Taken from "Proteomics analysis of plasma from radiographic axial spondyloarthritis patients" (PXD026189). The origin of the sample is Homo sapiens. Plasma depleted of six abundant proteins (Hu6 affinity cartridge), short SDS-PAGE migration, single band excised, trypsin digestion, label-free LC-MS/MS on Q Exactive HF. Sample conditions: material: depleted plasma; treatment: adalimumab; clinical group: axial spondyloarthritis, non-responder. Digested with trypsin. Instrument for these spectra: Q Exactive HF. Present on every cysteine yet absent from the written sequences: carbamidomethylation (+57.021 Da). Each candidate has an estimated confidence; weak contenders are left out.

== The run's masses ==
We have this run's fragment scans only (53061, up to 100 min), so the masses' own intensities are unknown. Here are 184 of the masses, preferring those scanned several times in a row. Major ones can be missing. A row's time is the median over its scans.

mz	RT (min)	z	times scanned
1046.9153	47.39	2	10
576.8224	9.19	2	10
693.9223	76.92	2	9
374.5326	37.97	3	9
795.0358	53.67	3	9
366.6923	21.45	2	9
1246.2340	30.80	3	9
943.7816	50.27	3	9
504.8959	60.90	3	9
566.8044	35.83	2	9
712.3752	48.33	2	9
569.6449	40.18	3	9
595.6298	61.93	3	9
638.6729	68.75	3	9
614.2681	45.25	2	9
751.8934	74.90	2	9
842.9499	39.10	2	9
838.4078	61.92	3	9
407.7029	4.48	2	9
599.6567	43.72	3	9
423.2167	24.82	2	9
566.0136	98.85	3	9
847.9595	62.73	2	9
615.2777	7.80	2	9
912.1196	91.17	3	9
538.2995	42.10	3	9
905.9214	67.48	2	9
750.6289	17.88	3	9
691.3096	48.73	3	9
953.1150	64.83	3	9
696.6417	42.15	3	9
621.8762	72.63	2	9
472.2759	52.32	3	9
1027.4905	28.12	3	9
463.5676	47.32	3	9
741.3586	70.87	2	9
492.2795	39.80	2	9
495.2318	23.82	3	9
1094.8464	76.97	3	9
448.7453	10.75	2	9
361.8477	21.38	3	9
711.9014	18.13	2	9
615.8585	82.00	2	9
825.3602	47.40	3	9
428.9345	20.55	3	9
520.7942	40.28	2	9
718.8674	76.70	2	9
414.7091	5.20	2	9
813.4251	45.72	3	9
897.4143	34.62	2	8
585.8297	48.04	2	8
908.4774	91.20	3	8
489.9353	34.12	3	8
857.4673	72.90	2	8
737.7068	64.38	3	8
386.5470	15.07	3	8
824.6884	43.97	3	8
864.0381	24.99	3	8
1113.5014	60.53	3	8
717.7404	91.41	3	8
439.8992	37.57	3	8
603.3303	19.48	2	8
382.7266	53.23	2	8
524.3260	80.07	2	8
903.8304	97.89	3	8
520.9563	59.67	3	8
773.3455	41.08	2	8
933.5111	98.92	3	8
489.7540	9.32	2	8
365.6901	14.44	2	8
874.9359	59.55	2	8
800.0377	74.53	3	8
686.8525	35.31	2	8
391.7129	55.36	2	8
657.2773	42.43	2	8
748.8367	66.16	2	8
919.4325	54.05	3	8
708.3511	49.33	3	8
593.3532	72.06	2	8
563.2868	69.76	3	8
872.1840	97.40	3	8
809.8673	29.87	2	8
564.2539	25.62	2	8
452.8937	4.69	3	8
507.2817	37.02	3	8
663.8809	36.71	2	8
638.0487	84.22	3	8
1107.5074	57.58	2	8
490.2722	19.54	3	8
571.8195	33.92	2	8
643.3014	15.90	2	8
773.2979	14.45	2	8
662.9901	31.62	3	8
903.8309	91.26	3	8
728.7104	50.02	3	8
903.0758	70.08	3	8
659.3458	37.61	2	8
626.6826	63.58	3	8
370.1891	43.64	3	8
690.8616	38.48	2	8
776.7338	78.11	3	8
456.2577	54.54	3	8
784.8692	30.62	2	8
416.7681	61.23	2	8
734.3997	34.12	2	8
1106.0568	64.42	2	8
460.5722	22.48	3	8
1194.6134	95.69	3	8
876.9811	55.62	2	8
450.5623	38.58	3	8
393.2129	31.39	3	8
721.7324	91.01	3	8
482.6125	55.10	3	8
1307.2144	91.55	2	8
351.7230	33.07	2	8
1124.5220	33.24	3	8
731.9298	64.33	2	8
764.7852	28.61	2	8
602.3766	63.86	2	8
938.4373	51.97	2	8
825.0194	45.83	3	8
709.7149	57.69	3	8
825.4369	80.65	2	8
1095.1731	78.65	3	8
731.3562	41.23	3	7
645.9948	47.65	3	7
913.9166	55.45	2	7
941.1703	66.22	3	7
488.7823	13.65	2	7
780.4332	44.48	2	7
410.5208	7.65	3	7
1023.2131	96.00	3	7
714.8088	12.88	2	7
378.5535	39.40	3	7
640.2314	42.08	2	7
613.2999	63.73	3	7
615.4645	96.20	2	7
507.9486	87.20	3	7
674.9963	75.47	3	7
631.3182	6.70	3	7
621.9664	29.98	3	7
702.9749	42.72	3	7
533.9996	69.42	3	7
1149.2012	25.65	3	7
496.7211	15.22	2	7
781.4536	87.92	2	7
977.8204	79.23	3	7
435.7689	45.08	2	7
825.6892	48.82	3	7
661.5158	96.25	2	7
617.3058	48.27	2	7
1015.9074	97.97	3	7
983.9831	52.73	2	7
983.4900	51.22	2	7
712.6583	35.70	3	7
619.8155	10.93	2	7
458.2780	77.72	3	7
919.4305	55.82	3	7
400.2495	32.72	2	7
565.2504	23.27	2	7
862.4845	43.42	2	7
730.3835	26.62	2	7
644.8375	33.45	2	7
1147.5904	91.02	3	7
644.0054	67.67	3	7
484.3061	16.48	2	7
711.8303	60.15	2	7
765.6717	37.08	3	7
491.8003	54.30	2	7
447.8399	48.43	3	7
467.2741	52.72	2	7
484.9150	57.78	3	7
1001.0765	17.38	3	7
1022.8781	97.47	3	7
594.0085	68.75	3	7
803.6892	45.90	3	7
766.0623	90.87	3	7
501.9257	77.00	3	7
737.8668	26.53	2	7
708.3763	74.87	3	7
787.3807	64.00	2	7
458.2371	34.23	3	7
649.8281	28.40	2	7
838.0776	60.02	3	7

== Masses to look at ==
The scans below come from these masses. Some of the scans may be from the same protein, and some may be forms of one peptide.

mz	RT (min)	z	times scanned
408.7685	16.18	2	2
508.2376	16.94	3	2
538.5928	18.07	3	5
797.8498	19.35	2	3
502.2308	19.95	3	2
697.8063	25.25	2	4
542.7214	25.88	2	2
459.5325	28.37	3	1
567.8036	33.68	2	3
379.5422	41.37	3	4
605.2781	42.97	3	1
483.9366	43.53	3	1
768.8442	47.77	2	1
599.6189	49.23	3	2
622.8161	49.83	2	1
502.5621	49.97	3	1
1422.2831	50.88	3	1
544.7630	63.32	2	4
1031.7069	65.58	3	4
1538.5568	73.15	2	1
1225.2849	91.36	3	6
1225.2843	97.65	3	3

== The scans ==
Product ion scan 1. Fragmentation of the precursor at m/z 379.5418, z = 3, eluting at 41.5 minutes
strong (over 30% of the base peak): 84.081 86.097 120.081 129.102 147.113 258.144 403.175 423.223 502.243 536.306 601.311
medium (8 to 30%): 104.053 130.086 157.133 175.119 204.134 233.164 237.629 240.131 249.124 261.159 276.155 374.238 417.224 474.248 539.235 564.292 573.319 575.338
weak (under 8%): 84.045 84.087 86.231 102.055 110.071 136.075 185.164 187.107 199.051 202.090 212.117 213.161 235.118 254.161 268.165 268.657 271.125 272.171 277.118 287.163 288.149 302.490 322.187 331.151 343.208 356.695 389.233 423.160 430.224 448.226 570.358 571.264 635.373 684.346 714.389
Proposed peptide: MRDVVLFEK [99%]
Peak annotations: 84.05 -> Imm-E-H2O, 84.08 -> Imm-K-NH3, 86.10 -> Imm-L/I, 102.06 -> Imm-E, 104.05 -> Imm-M, 120.08 -> Imm-F, 129.10 -> y1-H2O, 130.09 -> y1-NH3, 147.11 -> y1, 185.16 -> int VL-CO, 202.09 -> b3(2+), 212.12 -> y3(2+), 213.16 -> int VL, 233.16 -> int LF-CO, 249.12 -> int FE-CO, 258.14 -> y2-H2O, 261.16 -> int LF, 268.66 -> y4(2+), 271.13 -> b2-NH3, 276.16 -> y2, 277.12 -> int FE, 288.15 -> b2, 403.18 -> b3, 423.22 -> y3, 474.25 -> a4, 502.24 -> b4, 536.31 -> y4, 573.32 -> a5, 601.31 -> b5, 635.37 -> y5, 714.39 -> b6

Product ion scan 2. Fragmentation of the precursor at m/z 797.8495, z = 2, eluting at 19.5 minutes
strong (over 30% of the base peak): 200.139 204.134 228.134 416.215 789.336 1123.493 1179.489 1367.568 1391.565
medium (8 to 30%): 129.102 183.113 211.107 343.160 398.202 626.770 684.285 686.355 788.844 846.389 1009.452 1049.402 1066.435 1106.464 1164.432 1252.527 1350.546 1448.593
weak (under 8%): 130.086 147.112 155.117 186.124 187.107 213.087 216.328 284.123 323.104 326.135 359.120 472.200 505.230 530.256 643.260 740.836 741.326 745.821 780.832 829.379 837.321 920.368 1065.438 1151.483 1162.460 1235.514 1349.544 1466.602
Proposed peptide: NLDENYCRNPDGK [99%]
Peak annotations: 129.10 -> y1-H2O, 130.09 -> y1-NH3, 147.11 -> y1, 186.12 -> y2-H2O, 187.11 -> y2-NH3, 200.14 -> a2, 204.13 -> y2, 211.11 -> b2-NH3, 213.09 -> int PD, 228.13 -> b2, 326.14 -> b3-NH3, 343.16 -> b3, 359.12 -> int DEN, 398.20 -> y4-H2O, 416.22 -> y4, 472.20 -> b4, 505.23 -> y8(2+), 530.26 -> y5, 626.77 -> y10(2+), 684.29 -> y11(2+), 686.36 -> y6, 740.84 -> y12(2+), 788.84 -> parent-H2O(2+), 789.34 -> parent-NH3(2+), 846.39 -> y7, 1009.45 -> y8, 1065.44 -> b8, 1106.46 -> y9-NH3, 1123.49 -> y9, 1151.48 -> a9, 1162.46 -> b9-NH3, 1179.49 -> b9, 1235.51 -> y10-NH3, 1252.53 -> y10, 1349.54 -> y11-H2O, 1350.55 -> y11-NH3, 1367.57 -> y11, 1391.57 -> b11, 1448.59 -> b12

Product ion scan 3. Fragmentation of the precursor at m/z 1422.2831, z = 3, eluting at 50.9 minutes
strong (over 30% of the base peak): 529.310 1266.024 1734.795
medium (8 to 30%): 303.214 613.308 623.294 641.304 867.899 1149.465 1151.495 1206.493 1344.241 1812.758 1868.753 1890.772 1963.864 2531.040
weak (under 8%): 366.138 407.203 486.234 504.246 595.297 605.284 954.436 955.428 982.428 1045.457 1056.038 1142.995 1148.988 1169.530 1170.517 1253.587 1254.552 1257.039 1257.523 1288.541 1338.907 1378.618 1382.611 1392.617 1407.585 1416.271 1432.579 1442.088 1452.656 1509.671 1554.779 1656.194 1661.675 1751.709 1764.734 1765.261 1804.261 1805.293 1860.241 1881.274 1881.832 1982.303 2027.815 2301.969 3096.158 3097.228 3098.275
Proposed peptide: FSPATHPSEGLEENYCRNPDNDPQGPWCYTTDPEKR [90%]
Peak annotations: 303.21 -> y2, 407.20 -> int PATH, 486.23 -> b5-H2O, 504.25 -> b5, 529.31 -> y4, 613.31 -> a6, 623.29 -> b6-H2O, 641.30 -> b6, 867.90 -> y14(2+), 954.44 -> b9, 982.43 -> y16(2+), 1045.46 -> b18(2+), 1143.00 -> b20-NH3(2+), 1151.50 -> b20(2+), 1169.53 -> y9, 1253.59 -> b12, 1257.04 -> b22-H2O(2+), 1257.52 -> b22-NH3(2+), 1266.02 -> b22(2+), 1344.24 -> y34(3+), 1382.61 -> b13, 1416.27 -> parent-H2O(3+), 1442.09 -> y23(2+), 1452.66 -> y11, 1509.67 -> y12, 1656.19 -> y27(2+), 1734.80 -> y14, 1751.71 -> b30-H2O(2+), 1804.26 -> y30-NH3(2+), 1812.76 -> y30(2+), 1860.24 -> b32-NH3(2+), 1868.75 -> b32(2+), 1881.27 -> y31(2+), 1963.86 -> y16, 2301.97 -> b20, 2531.04 -> b22

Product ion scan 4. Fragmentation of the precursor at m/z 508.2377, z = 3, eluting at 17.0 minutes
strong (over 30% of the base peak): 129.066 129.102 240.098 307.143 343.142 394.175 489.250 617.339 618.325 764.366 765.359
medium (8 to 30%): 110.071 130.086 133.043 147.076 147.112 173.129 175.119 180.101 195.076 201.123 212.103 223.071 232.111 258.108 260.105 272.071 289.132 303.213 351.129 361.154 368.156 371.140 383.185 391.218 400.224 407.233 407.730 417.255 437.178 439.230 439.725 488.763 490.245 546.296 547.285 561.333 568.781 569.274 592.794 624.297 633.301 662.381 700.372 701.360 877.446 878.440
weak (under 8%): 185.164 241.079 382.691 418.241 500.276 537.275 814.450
Proposed peptide: EQQCVIM[Oxidation]AEN[Deamidated]RK [95%]
Peak annotations: 129.10 -> y1-H2O, 130.09 -> y1-NH3, 133.04 -> Imm-C(cam), 147.11 -> y1, 240.10 -> b2-H2O, 241.08 -> b2-NH3, 258.11 -> b2, 303.21 -> y2, 368.16 -> b3-H2O, 383.19 -> y6(2+), 418.24 -> y3, 439.73 -> y7(2+), 489.25 -> y8(2+), 537.28 -> y9-CH4SO(2+), 547.29 -> y4, 569.27 -> y9(2+), 618.33 -> y5, 624.30 -> y10-H2O(2+), 633.30 -> y10(2+), 701.36 -> y6-CH4SO, 765.36 -> y6, 878.44 -> y7

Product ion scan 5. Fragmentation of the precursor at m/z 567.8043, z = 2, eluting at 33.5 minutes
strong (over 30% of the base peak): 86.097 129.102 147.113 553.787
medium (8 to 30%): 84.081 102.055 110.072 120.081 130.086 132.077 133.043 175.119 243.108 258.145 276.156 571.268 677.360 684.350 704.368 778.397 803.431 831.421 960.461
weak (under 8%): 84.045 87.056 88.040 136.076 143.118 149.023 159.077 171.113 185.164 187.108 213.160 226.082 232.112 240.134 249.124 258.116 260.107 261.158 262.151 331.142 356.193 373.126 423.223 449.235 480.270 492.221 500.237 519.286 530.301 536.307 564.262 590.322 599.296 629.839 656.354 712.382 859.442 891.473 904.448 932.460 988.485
Against scan 1, this peptide measures about 2.01 Da lighter. Shared peaks include scan 1's y1, y2, y3 and y4. Moved by the same mass: scan 1's b4 to 500.24, b5 to 599.30, b6 to 712.38.
Proposed peptide: M[Oxidation]RD[Dehydrated]VVLFEK [85%]
Peak annotations: 84.05 -> Imm-E-H2O, 84.08 -> Imm-K-NH3, 86.10 -> Imm-L/I, 102.06 -> Imm-E, 120.08 -> Imm-F, 129.10 -> y1-H2O, 130.09 -> y1-NH3, 147.11 -> y1, 258.15 -> y2-H2O, 276.16 -> y2, 423.22 -> y3, 500.24 -> b4, 519.29 -> y4-NH3, 536.31 -> y4, 599.30 -> b5, 712.38 -> b6, 859.44 -> b7, 988.49 -> b8

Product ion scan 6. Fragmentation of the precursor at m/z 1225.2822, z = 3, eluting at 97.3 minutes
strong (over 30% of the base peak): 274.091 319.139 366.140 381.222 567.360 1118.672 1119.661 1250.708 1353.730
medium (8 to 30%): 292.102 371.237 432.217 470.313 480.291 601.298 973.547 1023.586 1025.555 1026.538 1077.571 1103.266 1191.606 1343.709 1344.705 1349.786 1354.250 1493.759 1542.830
Proposed peptide: GNFLAANDQELDCDILQ[Deamidated]LEYVGGISMLIVVPHK with an M+1 precursor [30%]; GNFLAANDQ[Deamidated]ELDCDILQLEYVGGISMLIVVPHK with an M+1 precursor [30%]
Peak annotations (best match): 319.14 -> b3, 381.22 -> y3, 432.22 -> b4, 480.29 -> y4, 1023.59 -> y9, 1118.67 -> y10-H2O, 1119.66 -> y10-NH3, 1250.71 -> y12, 1349.79 -> y13

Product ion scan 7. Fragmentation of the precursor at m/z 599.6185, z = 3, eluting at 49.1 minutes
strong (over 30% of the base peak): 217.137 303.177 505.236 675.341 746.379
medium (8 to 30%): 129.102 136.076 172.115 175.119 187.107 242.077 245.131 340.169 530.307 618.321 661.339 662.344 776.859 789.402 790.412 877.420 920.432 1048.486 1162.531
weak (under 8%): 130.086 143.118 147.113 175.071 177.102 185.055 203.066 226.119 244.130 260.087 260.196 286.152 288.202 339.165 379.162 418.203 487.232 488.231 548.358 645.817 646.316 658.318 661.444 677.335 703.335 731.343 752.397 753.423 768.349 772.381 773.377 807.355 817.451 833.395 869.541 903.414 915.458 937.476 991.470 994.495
Proposed peptide: MLFDKNGNMAGISDQR [99%]
Peak annotations: 175.07 -> int SD-CO, 175.12 -> y1, 185.06 -> int SD-H2O, 203.07 -> int SD, 217.14 -> a2, 244.13 -> int DK, 245.13 -> b2, 286.15 -> y2-NH3, 303.18 -> y2, 418.20 -> y3, 487.23 -> y4-H2O, 505.24 -> y4, 618.32 -> y5, 645.82 -> y12(2+), 646.32 -> y12(2+) 13C, 658.32 -> y6-NH3, 675.34 -> y6, 703.34 -> y13(2+), 746.38 -> y7, 768.35 -> y14-NH3(2+), 776.86 -> y14(2+), 833.40 -> y15(2+), 877.42 -> y8, 920.43 -> b8, 991.47 -> y9, 1048.49 -> y10, 1162.53 -> y11

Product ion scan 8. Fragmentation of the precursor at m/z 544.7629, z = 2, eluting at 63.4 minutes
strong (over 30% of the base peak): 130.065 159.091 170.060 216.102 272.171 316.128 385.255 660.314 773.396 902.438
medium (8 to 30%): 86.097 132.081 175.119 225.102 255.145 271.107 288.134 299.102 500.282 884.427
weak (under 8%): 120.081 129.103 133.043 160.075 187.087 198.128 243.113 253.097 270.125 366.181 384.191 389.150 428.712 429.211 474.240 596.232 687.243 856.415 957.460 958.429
Proposed peptide: WELCDIPR [99%]
Peak annotations: 86.10 -> Imm-L/I, 133.04 -> Imm-C(cam), 159.09 -> Imm-W, 175.12 -> y1, 255.15 -> y2-NH3, 272.17 -> y2, 288.13 -> a2, 316.13 -> b2, 385.26 -> y3, 389.15 -> int LCD, 429.21 -> b3, 500.28 -> y4, 660.31 -> y5, 773.40 -> y6, 884.43 -> y7-H2O, 902.44 -> y7

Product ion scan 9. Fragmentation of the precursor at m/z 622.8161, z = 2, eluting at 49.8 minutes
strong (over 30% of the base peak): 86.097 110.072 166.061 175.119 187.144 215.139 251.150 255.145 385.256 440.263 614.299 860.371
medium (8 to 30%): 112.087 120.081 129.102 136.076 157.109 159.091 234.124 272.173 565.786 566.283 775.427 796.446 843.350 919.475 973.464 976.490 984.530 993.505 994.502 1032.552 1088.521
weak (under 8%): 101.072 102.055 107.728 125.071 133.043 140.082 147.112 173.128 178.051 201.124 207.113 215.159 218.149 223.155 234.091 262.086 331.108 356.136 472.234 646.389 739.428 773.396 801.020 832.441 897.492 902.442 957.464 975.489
Relative to scan 8, this peptide measures about 156.11 Da heavier. Recurring here: scan 8's y1, y2, y3, y6 and y7. Shifted by that mass: scan 8's b2 to 472.23 (b3 here).
Proposed peptide: RWELCDIPR [99%]
Peak annotations: 86.10 -> Imm-L/I, 102.06 -> Imm-E, 112.09 -> Imm-R-NH3, 133.04 -> Imm-C(cam), 157.11 -> y1-H2O, 159.09 -> Imm-W, 175.12 -> y1, 255.15 -> y2-NH3, 272.17 -> y2, 385.26 -> y3, 472.23 -> b3, 614.30 -> parent-NH3(2+), 773.40 -> y6, 843.35 -> b6-NH3, 860.37 -> b6, 902.44 -> y7, 973.46 -> b7, 1088.52 -> y8

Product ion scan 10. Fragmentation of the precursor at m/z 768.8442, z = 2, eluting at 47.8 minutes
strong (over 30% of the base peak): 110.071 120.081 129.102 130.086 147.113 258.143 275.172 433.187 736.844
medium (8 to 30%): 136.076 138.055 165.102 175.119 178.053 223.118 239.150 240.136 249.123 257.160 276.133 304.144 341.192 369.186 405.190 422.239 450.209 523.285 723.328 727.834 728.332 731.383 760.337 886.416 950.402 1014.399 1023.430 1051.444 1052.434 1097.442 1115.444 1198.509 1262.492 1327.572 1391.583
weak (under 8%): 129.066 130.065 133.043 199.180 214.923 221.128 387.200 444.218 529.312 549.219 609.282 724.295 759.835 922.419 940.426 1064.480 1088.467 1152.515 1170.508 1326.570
Proposed peptide: M[Oxidation]REW[Dioxidation]FSETFQK [90%]
Peak annotations: 120.08 -> Imm-F, 129.10 -> y1-H2O, 130.09 -> y1-NH3, 147.11 -> y1, 221.13 -> int TF-CO, 249.12 -> int TF, 257.16 -> y2-H2O, 258.14 -> y2-NH3, 275.17 -> y2, 276.13 -> int FQ, 304.14 -> b2, 369.19 -> b3-CH4SO, 405.19 -> a3, 422.24 -> y3, 433.19 -> b3, 523.29 -> y4, 549.22 -> b8-H2O(2+), 736.84 -> parent-CH4SO(2+), 759.84 -> parent-H2O(2+), 760.34 -> parent-NH3(2+), 950.40 -> b7-CH4SO, 1014.40 -> b7, 1051.44 -> b8-CH4SO, 1097.44 -> b8-H2O, 1115.44 -> b8, 1198.51 -> b9-CH4SO, 1326.57 -> b10-CH4SO

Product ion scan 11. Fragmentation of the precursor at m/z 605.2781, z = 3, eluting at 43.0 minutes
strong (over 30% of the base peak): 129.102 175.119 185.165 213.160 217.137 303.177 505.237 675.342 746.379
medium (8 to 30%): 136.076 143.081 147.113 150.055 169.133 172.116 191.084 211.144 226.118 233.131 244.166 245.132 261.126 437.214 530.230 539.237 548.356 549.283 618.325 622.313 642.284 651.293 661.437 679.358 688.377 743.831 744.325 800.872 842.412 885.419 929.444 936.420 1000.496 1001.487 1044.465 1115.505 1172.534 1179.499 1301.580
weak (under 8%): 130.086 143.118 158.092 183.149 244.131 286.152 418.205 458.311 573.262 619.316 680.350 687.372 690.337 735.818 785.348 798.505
Compared with scan 7, the neutral mass is about 16.98 Da heavier. The peaks in common include that scan's b2, y1, y2, y3, y4, y5, y6 and y7. Moved by the same mass, divided by the ion's charge: that scan's y11 to 1179.50, y14(2+) to 785.35.
Proposed peptide: MLFDKN[Deamidated]GNM[Oxidation]AGISDQR [80%]; MLFDKNGN[Deamidated]M[Oxidation]AGISDQR [15%]
Peak annotations (best match): 158.09 -> y1-NH3, 175.12 -> y1, 217.14 -> a2, 244.13 -> int DK, 245.13 -> b2, 286.15 -> y2-NH3, 303.18 -> y2, 418.21 -> y3, 505.24 -> y4, 618.33 -> y5, 675.34 -> y6, 746.38 -> y7, 785.35 -> y14(2+), 1115.51 -> y11-CH4SO, 1179.50 -> y11

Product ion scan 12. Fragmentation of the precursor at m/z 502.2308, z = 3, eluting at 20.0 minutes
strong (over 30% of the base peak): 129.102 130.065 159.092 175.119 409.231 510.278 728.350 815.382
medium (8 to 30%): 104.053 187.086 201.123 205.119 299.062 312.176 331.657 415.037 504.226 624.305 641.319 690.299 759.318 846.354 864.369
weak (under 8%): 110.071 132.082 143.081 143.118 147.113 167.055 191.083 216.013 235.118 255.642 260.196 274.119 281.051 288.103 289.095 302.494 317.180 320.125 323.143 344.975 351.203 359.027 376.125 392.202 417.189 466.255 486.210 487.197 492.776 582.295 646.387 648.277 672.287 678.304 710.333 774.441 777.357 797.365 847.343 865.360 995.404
Proposed peptide: KCQSWSSMTPHR [99%]
Peak annotations: 104.05 -> Imm-M, 110.07 -> Imm-H, 159.09 -> Imm-W, 175.12 -> y1, 205.12 -> y3(2+), 235.12 -> int PH, 255.64 -> y4(2+), 274.12 -> int SW, 289.10 -> int CQ, 312.18 -> y2, 320.13 -> int SMT, 392.20 -> y3-NH3, 409.23 -> y3, 417.19 -> b3, 486.21 -> b4-H2O, 487.20 -> b4-NH3, 504.23 -> b4, 510.28 -> y4, 641.32 -> y5, 672.29 -> b5-H2O, 690.30 -> b5, 710.33 -> y6-H2O, 728.35 -> y6, 759.32 -> b6-H2O, 797.37 -> y7-H2O, 815.38 -> y7, 846.35 -> b7-H2O, 847.34 -> b7-NH3, 864.37 -> b7, 995.40 -> b8

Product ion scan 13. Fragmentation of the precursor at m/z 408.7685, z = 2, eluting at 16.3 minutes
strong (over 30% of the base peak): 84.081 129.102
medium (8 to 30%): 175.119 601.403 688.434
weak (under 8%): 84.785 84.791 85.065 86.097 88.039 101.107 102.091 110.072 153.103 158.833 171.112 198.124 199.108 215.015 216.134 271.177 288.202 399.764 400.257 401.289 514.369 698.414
Proposed peptide: KSSIIIR [99%]
Peak annotations: 84.08 -> Imm-K-NH3, 86.10 -> Imm-L/I, 101.11 -> a1, 175.12 -> y1, 198.12 -> b2-H2O, 199.11 -> b2-NH3, 216.13 -> b2, 271.18 -> y2-NH3, 288.20 -> y2, 399.76 -> parent-H2O(2+), 400.26 -> parent-NH3(2+), 401.29 -> y3, 514.37 -> y4, 601.40 -> y5, 688.43 -> y6

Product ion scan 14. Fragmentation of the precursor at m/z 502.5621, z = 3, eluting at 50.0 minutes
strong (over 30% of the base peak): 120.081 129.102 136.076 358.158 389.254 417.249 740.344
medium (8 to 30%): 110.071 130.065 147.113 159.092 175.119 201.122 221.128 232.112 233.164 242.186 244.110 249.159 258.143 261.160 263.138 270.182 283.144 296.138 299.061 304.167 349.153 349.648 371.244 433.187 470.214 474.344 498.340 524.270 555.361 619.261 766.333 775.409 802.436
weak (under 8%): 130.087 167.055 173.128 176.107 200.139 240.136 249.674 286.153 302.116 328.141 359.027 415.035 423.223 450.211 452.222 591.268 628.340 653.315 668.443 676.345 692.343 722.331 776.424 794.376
Proposed peptide: M[Oxidation]REWFSETFQ[Deamidated]K [90%]; MREW[Oxidation]FSETFQ[Deamidated]K [5%]
Peak annotations (best match): 120.08 -> Imm-F, 129.10 -> y1-H2O, 130.09 -> y1-NH3, 147.11 -> y1, 159.09 -> Imm-W, 258.14 -> y2-H2O, 423.22 -> y3, 433.19 -> b3, 524.27 -> y4, 591.27 -> a4, 619.26 -> b4, 653.32 -> y5, 722.33 -> y6-H2O, 740.34 -> y6, 766.33 -> b5

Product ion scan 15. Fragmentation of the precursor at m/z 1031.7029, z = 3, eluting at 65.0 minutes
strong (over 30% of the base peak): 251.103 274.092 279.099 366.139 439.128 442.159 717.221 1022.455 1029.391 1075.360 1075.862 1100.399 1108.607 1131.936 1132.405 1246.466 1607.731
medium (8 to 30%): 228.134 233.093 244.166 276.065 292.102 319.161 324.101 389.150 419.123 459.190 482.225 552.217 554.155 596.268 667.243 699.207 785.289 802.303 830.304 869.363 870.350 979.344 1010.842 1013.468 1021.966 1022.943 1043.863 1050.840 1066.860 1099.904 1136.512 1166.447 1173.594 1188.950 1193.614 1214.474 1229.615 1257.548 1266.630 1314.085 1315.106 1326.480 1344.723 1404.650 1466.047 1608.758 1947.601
Proposed peptide: no reliable match

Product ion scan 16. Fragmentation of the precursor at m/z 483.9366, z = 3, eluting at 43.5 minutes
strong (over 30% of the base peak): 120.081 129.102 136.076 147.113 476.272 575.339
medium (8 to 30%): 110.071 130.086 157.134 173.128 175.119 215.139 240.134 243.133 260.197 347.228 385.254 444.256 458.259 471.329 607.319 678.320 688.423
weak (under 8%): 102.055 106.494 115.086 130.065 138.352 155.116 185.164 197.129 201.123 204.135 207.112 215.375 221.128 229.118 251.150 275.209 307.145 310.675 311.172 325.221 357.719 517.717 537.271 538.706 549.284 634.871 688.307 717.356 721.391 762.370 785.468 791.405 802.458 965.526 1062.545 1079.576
Proposed peptide: LEKNYNLVESLK [99%]
Peak annotations: 102.06 -> Imm-E, 129.10 -> y1-H2O, 130.09 -> y1-NH3, 136.08 -> Imm-Y, 147.11 -> y1, 215.14 -> a2, 243.13 -> b2, 260.20 -> y2, 347.23 -> y3, 458.26 -> y4-H2O, 476.27 -> y4, 575.34 -> y5, 688.42 -> y6, 762.37 -> b6, 802.46 -> y7, 965.53 -> y8, 1062.55 -> y9-NH3, 1079.58 -> y9

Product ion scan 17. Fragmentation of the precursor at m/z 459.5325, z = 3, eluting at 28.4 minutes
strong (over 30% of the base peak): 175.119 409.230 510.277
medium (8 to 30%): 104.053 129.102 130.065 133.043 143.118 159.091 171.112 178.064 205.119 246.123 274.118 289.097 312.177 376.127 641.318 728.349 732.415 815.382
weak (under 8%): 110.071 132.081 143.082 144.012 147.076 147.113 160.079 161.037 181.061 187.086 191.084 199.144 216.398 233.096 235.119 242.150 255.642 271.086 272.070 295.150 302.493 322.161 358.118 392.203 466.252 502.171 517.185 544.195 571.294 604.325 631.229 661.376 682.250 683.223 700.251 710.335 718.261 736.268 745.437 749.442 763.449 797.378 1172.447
Compared with scan 12, this peptide measures about 128.09 Da lighter. Recurring here: that scan's y2, y3, y3(2+), y4, y4(2+), y5, y6 and y7. Shifted by that mass: scan 12's b3 to 289.10 (b2 here), b4 to 376.13 (b3 here), b7 to 736.27 (b6 here).
Proposed peptide: CQSWSSMTPHR [99%]
Peak annotations: 104.05 -> Imm-M, 110.07 -> Imm-H, 133.04 -> a1, 159.09 -> Imm-W, 175.12 -> y1, 205.12 -> y3(2+), 233.10 -> int MT, 235.12 -> int PH, 246.12 -> int SW-CO, 255.64 -> y4(2+), 271.09 -> b2-H2O, 272.07 -> b2-NH3, 274.12 -> int SW, 289.10 -> b2, 295.15 -> y2-NH3, 312.18 -> y2, 358.12 -> b3-H2O, 376.13 -> b3, 392.20 -> y3-NH3, 409.23 -> y3, 510.28 -> y4, 544.20 -> b4-H2O, 631.23 -> b5-H2O, 641.32 -> y5, 710.34 -> y6-H2O, 718.26 -> b6-H2O, 728.35 -> y6, 736.27 -> b6, 797.38 -> y7-H2O, 815.38 -> y7

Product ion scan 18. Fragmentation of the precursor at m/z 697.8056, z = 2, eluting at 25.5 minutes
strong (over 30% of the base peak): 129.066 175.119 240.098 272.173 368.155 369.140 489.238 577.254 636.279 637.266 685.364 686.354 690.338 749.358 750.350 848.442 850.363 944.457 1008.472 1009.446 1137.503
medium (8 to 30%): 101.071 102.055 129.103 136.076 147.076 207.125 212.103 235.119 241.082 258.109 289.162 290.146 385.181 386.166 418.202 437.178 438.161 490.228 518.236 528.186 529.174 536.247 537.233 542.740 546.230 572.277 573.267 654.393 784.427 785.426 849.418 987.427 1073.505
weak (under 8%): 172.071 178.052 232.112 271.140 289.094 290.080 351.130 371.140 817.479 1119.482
Relative to scan 4, this peptide measures about 128.09 Da lighter. The peaks in common include scan 4's b2. Shifted by that mass: that scan's y2 to 175.12 (y1 here), y3 to 290.15 (y2 here), y5 to 490.23 (y4 here), y6 to 637.27 (y5 here), y7 to 750.35 (y6 here).
Proposed peptide: EQQCVIM[Oxidation]AEN[Deamidated]R [70%]
Peak annotations: 101.07 -> Imm-Q, 102.06 -> a1, 175.12 -> y1, 240.10 -> b2-H2O, 241.08 -> b2-NH3, 258.11 -> b2, 290.15 -> y2, 368.16 -> b3-H2O, 369.14 -> b3-NH3, 386.17 -> b3, 490.23 -> y4, 528.19 -> b4-H2O, 529.17 -> b4-NH3, 573.27 -> y5-CH4SO, 637.27 -> y5, 750.35 -> y6, 849.42 -> y7, 1009.45 -> y8, 1073.51 -> y9-CH4SO, 1119.48 -> y9-H2O, 1137.50 -> y9

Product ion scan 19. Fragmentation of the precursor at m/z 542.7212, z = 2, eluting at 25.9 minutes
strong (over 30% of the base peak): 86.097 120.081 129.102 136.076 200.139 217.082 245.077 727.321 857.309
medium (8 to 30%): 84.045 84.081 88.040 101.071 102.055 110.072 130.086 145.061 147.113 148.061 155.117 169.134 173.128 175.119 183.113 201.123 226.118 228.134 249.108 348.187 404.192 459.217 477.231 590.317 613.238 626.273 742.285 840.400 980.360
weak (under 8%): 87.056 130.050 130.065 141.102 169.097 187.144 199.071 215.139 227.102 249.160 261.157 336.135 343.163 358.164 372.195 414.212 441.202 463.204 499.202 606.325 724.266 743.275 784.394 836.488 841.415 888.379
Relative to scan 2, the neutral mass is about 510.26 Da lighter. Recurring here: scan 2's b2 and b3. Shifted by that mass: that scan's y9 to 613.24 (y4 here), y10 to 742.29 (y5 here), y11 to 857.31 (y6 here).
Proposed peptide: NLDEN[Deamidated]YCR [90%]
Peak annotations: 84.05 -> Imm-E-H2O, 86.10 -> Imm-L/I, 87.06 -> a1, 88.04 -> Imm-D, 102.06 -> Imm-E, 136.08 -> Imm-Y, 175.12 -> y1, 200.14 -> a2, 228.13 -> b2, 343.16 -> b3, 358.16 -> int LDE, 613.24 -> y4, 724.27 -> y5-H2O, 742.29 -> y5, 857.31 -> y6

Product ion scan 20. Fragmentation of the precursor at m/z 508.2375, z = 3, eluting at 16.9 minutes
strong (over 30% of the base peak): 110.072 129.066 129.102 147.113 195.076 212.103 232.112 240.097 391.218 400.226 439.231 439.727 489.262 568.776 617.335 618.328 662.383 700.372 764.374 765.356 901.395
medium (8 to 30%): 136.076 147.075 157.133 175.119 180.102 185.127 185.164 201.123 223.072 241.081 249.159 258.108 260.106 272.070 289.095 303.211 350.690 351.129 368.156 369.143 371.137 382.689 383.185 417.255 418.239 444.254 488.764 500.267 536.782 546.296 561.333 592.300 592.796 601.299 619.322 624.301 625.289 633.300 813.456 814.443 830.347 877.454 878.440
The same precursor as scan 4 and at about the same time. A modification may sit on another residue here, which would move the fragments between the two sites. The peaks in common include scan 4's b2, y1, y2 and y10(2+).
Proposed peptide: EQQ[Deamidated]CVIM[Oxidation]AENRK [90%]
Peak annotations: 129.10 -> y1-H2O, 147.11 -> y1, 240.10 -> b2-H2O, 241.08 -> b2-NH3, 258.11 -> b2, 303.21 -> y2, 350.69 -> y6-CH4SO(2+), 369.14 -> b3-H2O, 382.69 -> y6(2+), 400.23 -> y3-NH3, 417.26 -> y3, 439.23 -> y7(2+), 488.76 -> y8(2+), 536.78 -> y9-CH4SO(2+), 546.30 -> y4, 568.78 -> y9(2+), 601.30 -> y10-CH4SO(2+), 617.34 -> y5, 624.30 -> y10-H2O(2+), 633.30 -> y10(2+), 700.37 -> y6-CH4SO, 764.37 -> y6, 813.46 -> y7-CH4SO, 877.45 -> y7

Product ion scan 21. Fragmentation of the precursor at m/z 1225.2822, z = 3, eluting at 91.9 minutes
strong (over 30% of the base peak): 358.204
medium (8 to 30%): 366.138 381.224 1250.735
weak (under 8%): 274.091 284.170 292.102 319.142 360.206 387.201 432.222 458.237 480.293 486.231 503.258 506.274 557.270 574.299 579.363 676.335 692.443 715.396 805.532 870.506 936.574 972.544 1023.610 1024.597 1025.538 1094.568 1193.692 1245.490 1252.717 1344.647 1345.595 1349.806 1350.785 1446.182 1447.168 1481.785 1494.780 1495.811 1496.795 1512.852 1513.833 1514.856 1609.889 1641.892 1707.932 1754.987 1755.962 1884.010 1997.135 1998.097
Proposed peptide: GNFLAANDQELDCDILQ[Deamidated]LEYVGGISMLIVVPHK with an M+1 precursor [50%]; GNFLAAN[Deamidated]DQELDCDILQLEYVGGISMLIVVPHK with an M+1 precursor [30%]
Peak annotations (best match): 284.17 -> y2, 319.14 -> b3, 381.22 -> y3, 432.22 -> b4, 480.29 -> y4, 486.23 -> b5-NH3, 503.26 -> b5, 557.27 -> b6-NH3, 574.30 -> b6, 579.36 -> y5, 692.44 -> y6, 805.53 -> y7, 936.57 -> y8, 1023.61 -> y9, 1193.69 -> y11, 1250.74 -> y12, 1349.81 -> y13, 1495.81 -> y14-NH3, 1512.85 -> y14, 1641.89 -> y15, 1754.99 -> y16, 1884.01 -> y17, 1997.14 -> y18

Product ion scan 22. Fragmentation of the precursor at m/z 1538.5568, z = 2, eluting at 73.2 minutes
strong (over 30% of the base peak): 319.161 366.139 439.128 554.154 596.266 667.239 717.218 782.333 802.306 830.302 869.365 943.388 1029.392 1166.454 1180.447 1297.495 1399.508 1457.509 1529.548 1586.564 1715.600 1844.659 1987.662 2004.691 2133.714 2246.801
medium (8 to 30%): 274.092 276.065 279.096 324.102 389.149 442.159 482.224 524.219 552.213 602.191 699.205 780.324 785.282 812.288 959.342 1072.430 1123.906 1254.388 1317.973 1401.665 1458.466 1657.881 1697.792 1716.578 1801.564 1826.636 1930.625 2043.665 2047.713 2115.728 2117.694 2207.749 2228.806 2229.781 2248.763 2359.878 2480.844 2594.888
Proposed peptide: YDYCDILECEEECMHCSGENYDGK [99%]
Peak annotations: 276.07 -> int CD, 279.10 -> b2, 319.16 -> y3, 324.10 -> int YC, 389.15 -> int CDI, 439.13 -> int DYC, 442.16 -> b3, 482.22 -> y4, 552.21 -> int YCDI, 554.15 -> int DYCD, 596.27 -> y5, 602.19 -> b4, 699.21 -> b5-H2O, 717.22 -> b5, 782.33 -> y7, 802.31 -> a6, 812.29 -> b6-H2O, 830.30 -> b6, 869.37 -> y8, 943.39 -> b7, 1029.39 -> y9, 1072.43 -> b8, 1123.91 -> y18(2+), 1166.45 -> y10, 1180.45 -> y19(2+), 1297.50 -> y11, 1317.97 -> y21(2+), 1399.51 -> y22(2+), 1457.51 -> y12, 1529.55 -> parent-H2O(2+), 1586.56 -> y13, 1715.60 -> y14, 1826.64 -> y15-H2O, 1844.66 -> y15, 1987.66 -> y16-NH3, 2004.69 -> y16, 2047.71 -> b15, 2115.73 -> y17-H2O, 2133.71 -> y17, 2207.75 -> b16, 2228.81 -> y18-H2O, 2229.78 -> y18-NH3, 2246.80 -> y18, 2359.88 -> y19, 2480.84 -> b19, 2594.89 -> b20

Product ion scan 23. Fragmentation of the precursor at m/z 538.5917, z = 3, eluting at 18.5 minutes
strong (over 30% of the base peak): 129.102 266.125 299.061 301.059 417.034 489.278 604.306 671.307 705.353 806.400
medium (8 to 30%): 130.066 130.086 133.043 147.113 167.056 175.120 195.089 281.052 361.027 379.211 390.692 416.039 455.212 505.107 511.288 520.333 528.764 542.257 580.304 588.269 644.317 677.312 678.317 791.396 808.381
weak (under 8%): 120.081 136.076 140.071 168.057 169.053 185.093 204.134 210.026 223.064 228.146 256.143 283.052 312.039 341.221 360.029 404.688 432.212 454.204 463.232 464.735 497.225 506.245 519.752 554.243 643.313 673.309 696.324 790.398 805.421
Proposed peptide: RAPWCHTTN[Deamidated]SQVR [98%]
Peak annotations: 133.04 -> Imm-C(cam), 175.12 -> y1, 228.15 -> b2, 256.14 -> b4(2+), 404.69 -> b6(2+), 455.21 -> b7(2+), 463.23 -> y8-H2O(2+), 489.28 -> y4, 497.23 -> b8-NH3(2+), 554.24 -> b9-H2O(2+), 604.31 -> y5, 643.31 -> a5, 671.31 -> b5, 705.35 -> y6, 806.40 -> y7, 808.38 -> b6

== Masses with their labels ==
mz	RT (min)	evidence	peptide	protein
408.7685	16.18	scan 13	KSSIIIR	PLG (or a close relative)
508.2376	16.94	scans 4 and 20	EQQCVIM[Oxidation]AEN[Deamidated]RK	PLG (or a close relative)
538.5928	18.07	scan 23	RAPWCHTTN[Deamidated]SQVR	PLG
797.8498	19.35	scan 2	NLDENYCRNPDGK	PLG
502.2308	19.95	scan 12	KCQSWSSMTPHR	PLG
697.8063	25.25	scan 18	EQQCVIM[Oxidation]AEN[Deamidated]R (uncertain)	PLG (or a close relative), if the peptide is right
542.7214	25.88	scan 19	NLDEN[Deamidated]YCR	PLG
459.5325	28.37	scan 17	CQSWSSMTPHR	PLG (or a close relative)
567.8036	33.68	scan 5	M[Oxidation]RD[Dehydrated]VVLFEK	PLG (or a close relative)
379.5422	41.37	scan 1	MRDVVLFEK	PLG (or a close relative)
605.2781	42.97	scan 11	MLFDKN[Deamidated]GNM[Oxidation]AGISDQR (site uncertain)	SERPIND1
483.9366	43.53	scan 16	LEKNYNLVESLK	SERPIND1
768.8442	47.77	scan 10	M[Oxidation]REW[Dioxidation]FSETFQK	APOC1
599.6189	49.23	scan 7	MLFDKNGNMAGISDQR	SERPIND1
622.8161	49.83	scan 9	RWELCDIPR	PLG
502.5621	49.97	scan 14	M[Oxidation]REWFSETFQ[Deamidated]K (site uncertain)	APOC1
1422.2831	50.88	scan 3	FSPATHPSEGLEENYCRNPDNDPQGPWCYTTDPEKR	PLG
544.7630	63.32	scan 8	WELCDIPR	PLG
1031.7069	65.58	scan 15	unlabelled	-
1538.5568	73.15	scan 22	YDYCDILECEEECMHCSGENYDGK	PLG
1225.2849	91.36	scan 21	GNFLAANDQELDCDILQ[Deamidated]LEYVGGISMLIVVPHK with an M+1 precursor (uncertain)	SERPIND1
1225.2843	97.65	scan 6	GNFLAANDQELDCDILQ[Deamidated]LEYVGGISMLIVVPHK with an M+1 precursor (only a guess)	SERPIND1, if the peptide is right

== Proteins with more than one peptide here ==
- Scans 1, 2, 3, 4, 5, 8, 9, 12, 13, 17, 19, 20, 22 and 23: 12 peptides of Plasminogen (PLG, P00747). These scans cover residues 70-96, 137-196, 253-261, 318-343 and 397-408 of its 810 residues. 4 of the peptides could also come from a close relative. Scan 18 may belong here too.
- Scans 7, 11, 16 and 21: 3 peptides of Heparin cofactor 2 (SERPIND1, P05546). These scans cover residues 330-362, 399-410 and 416-431 of its 499 residues. Scan 6 may belong here too.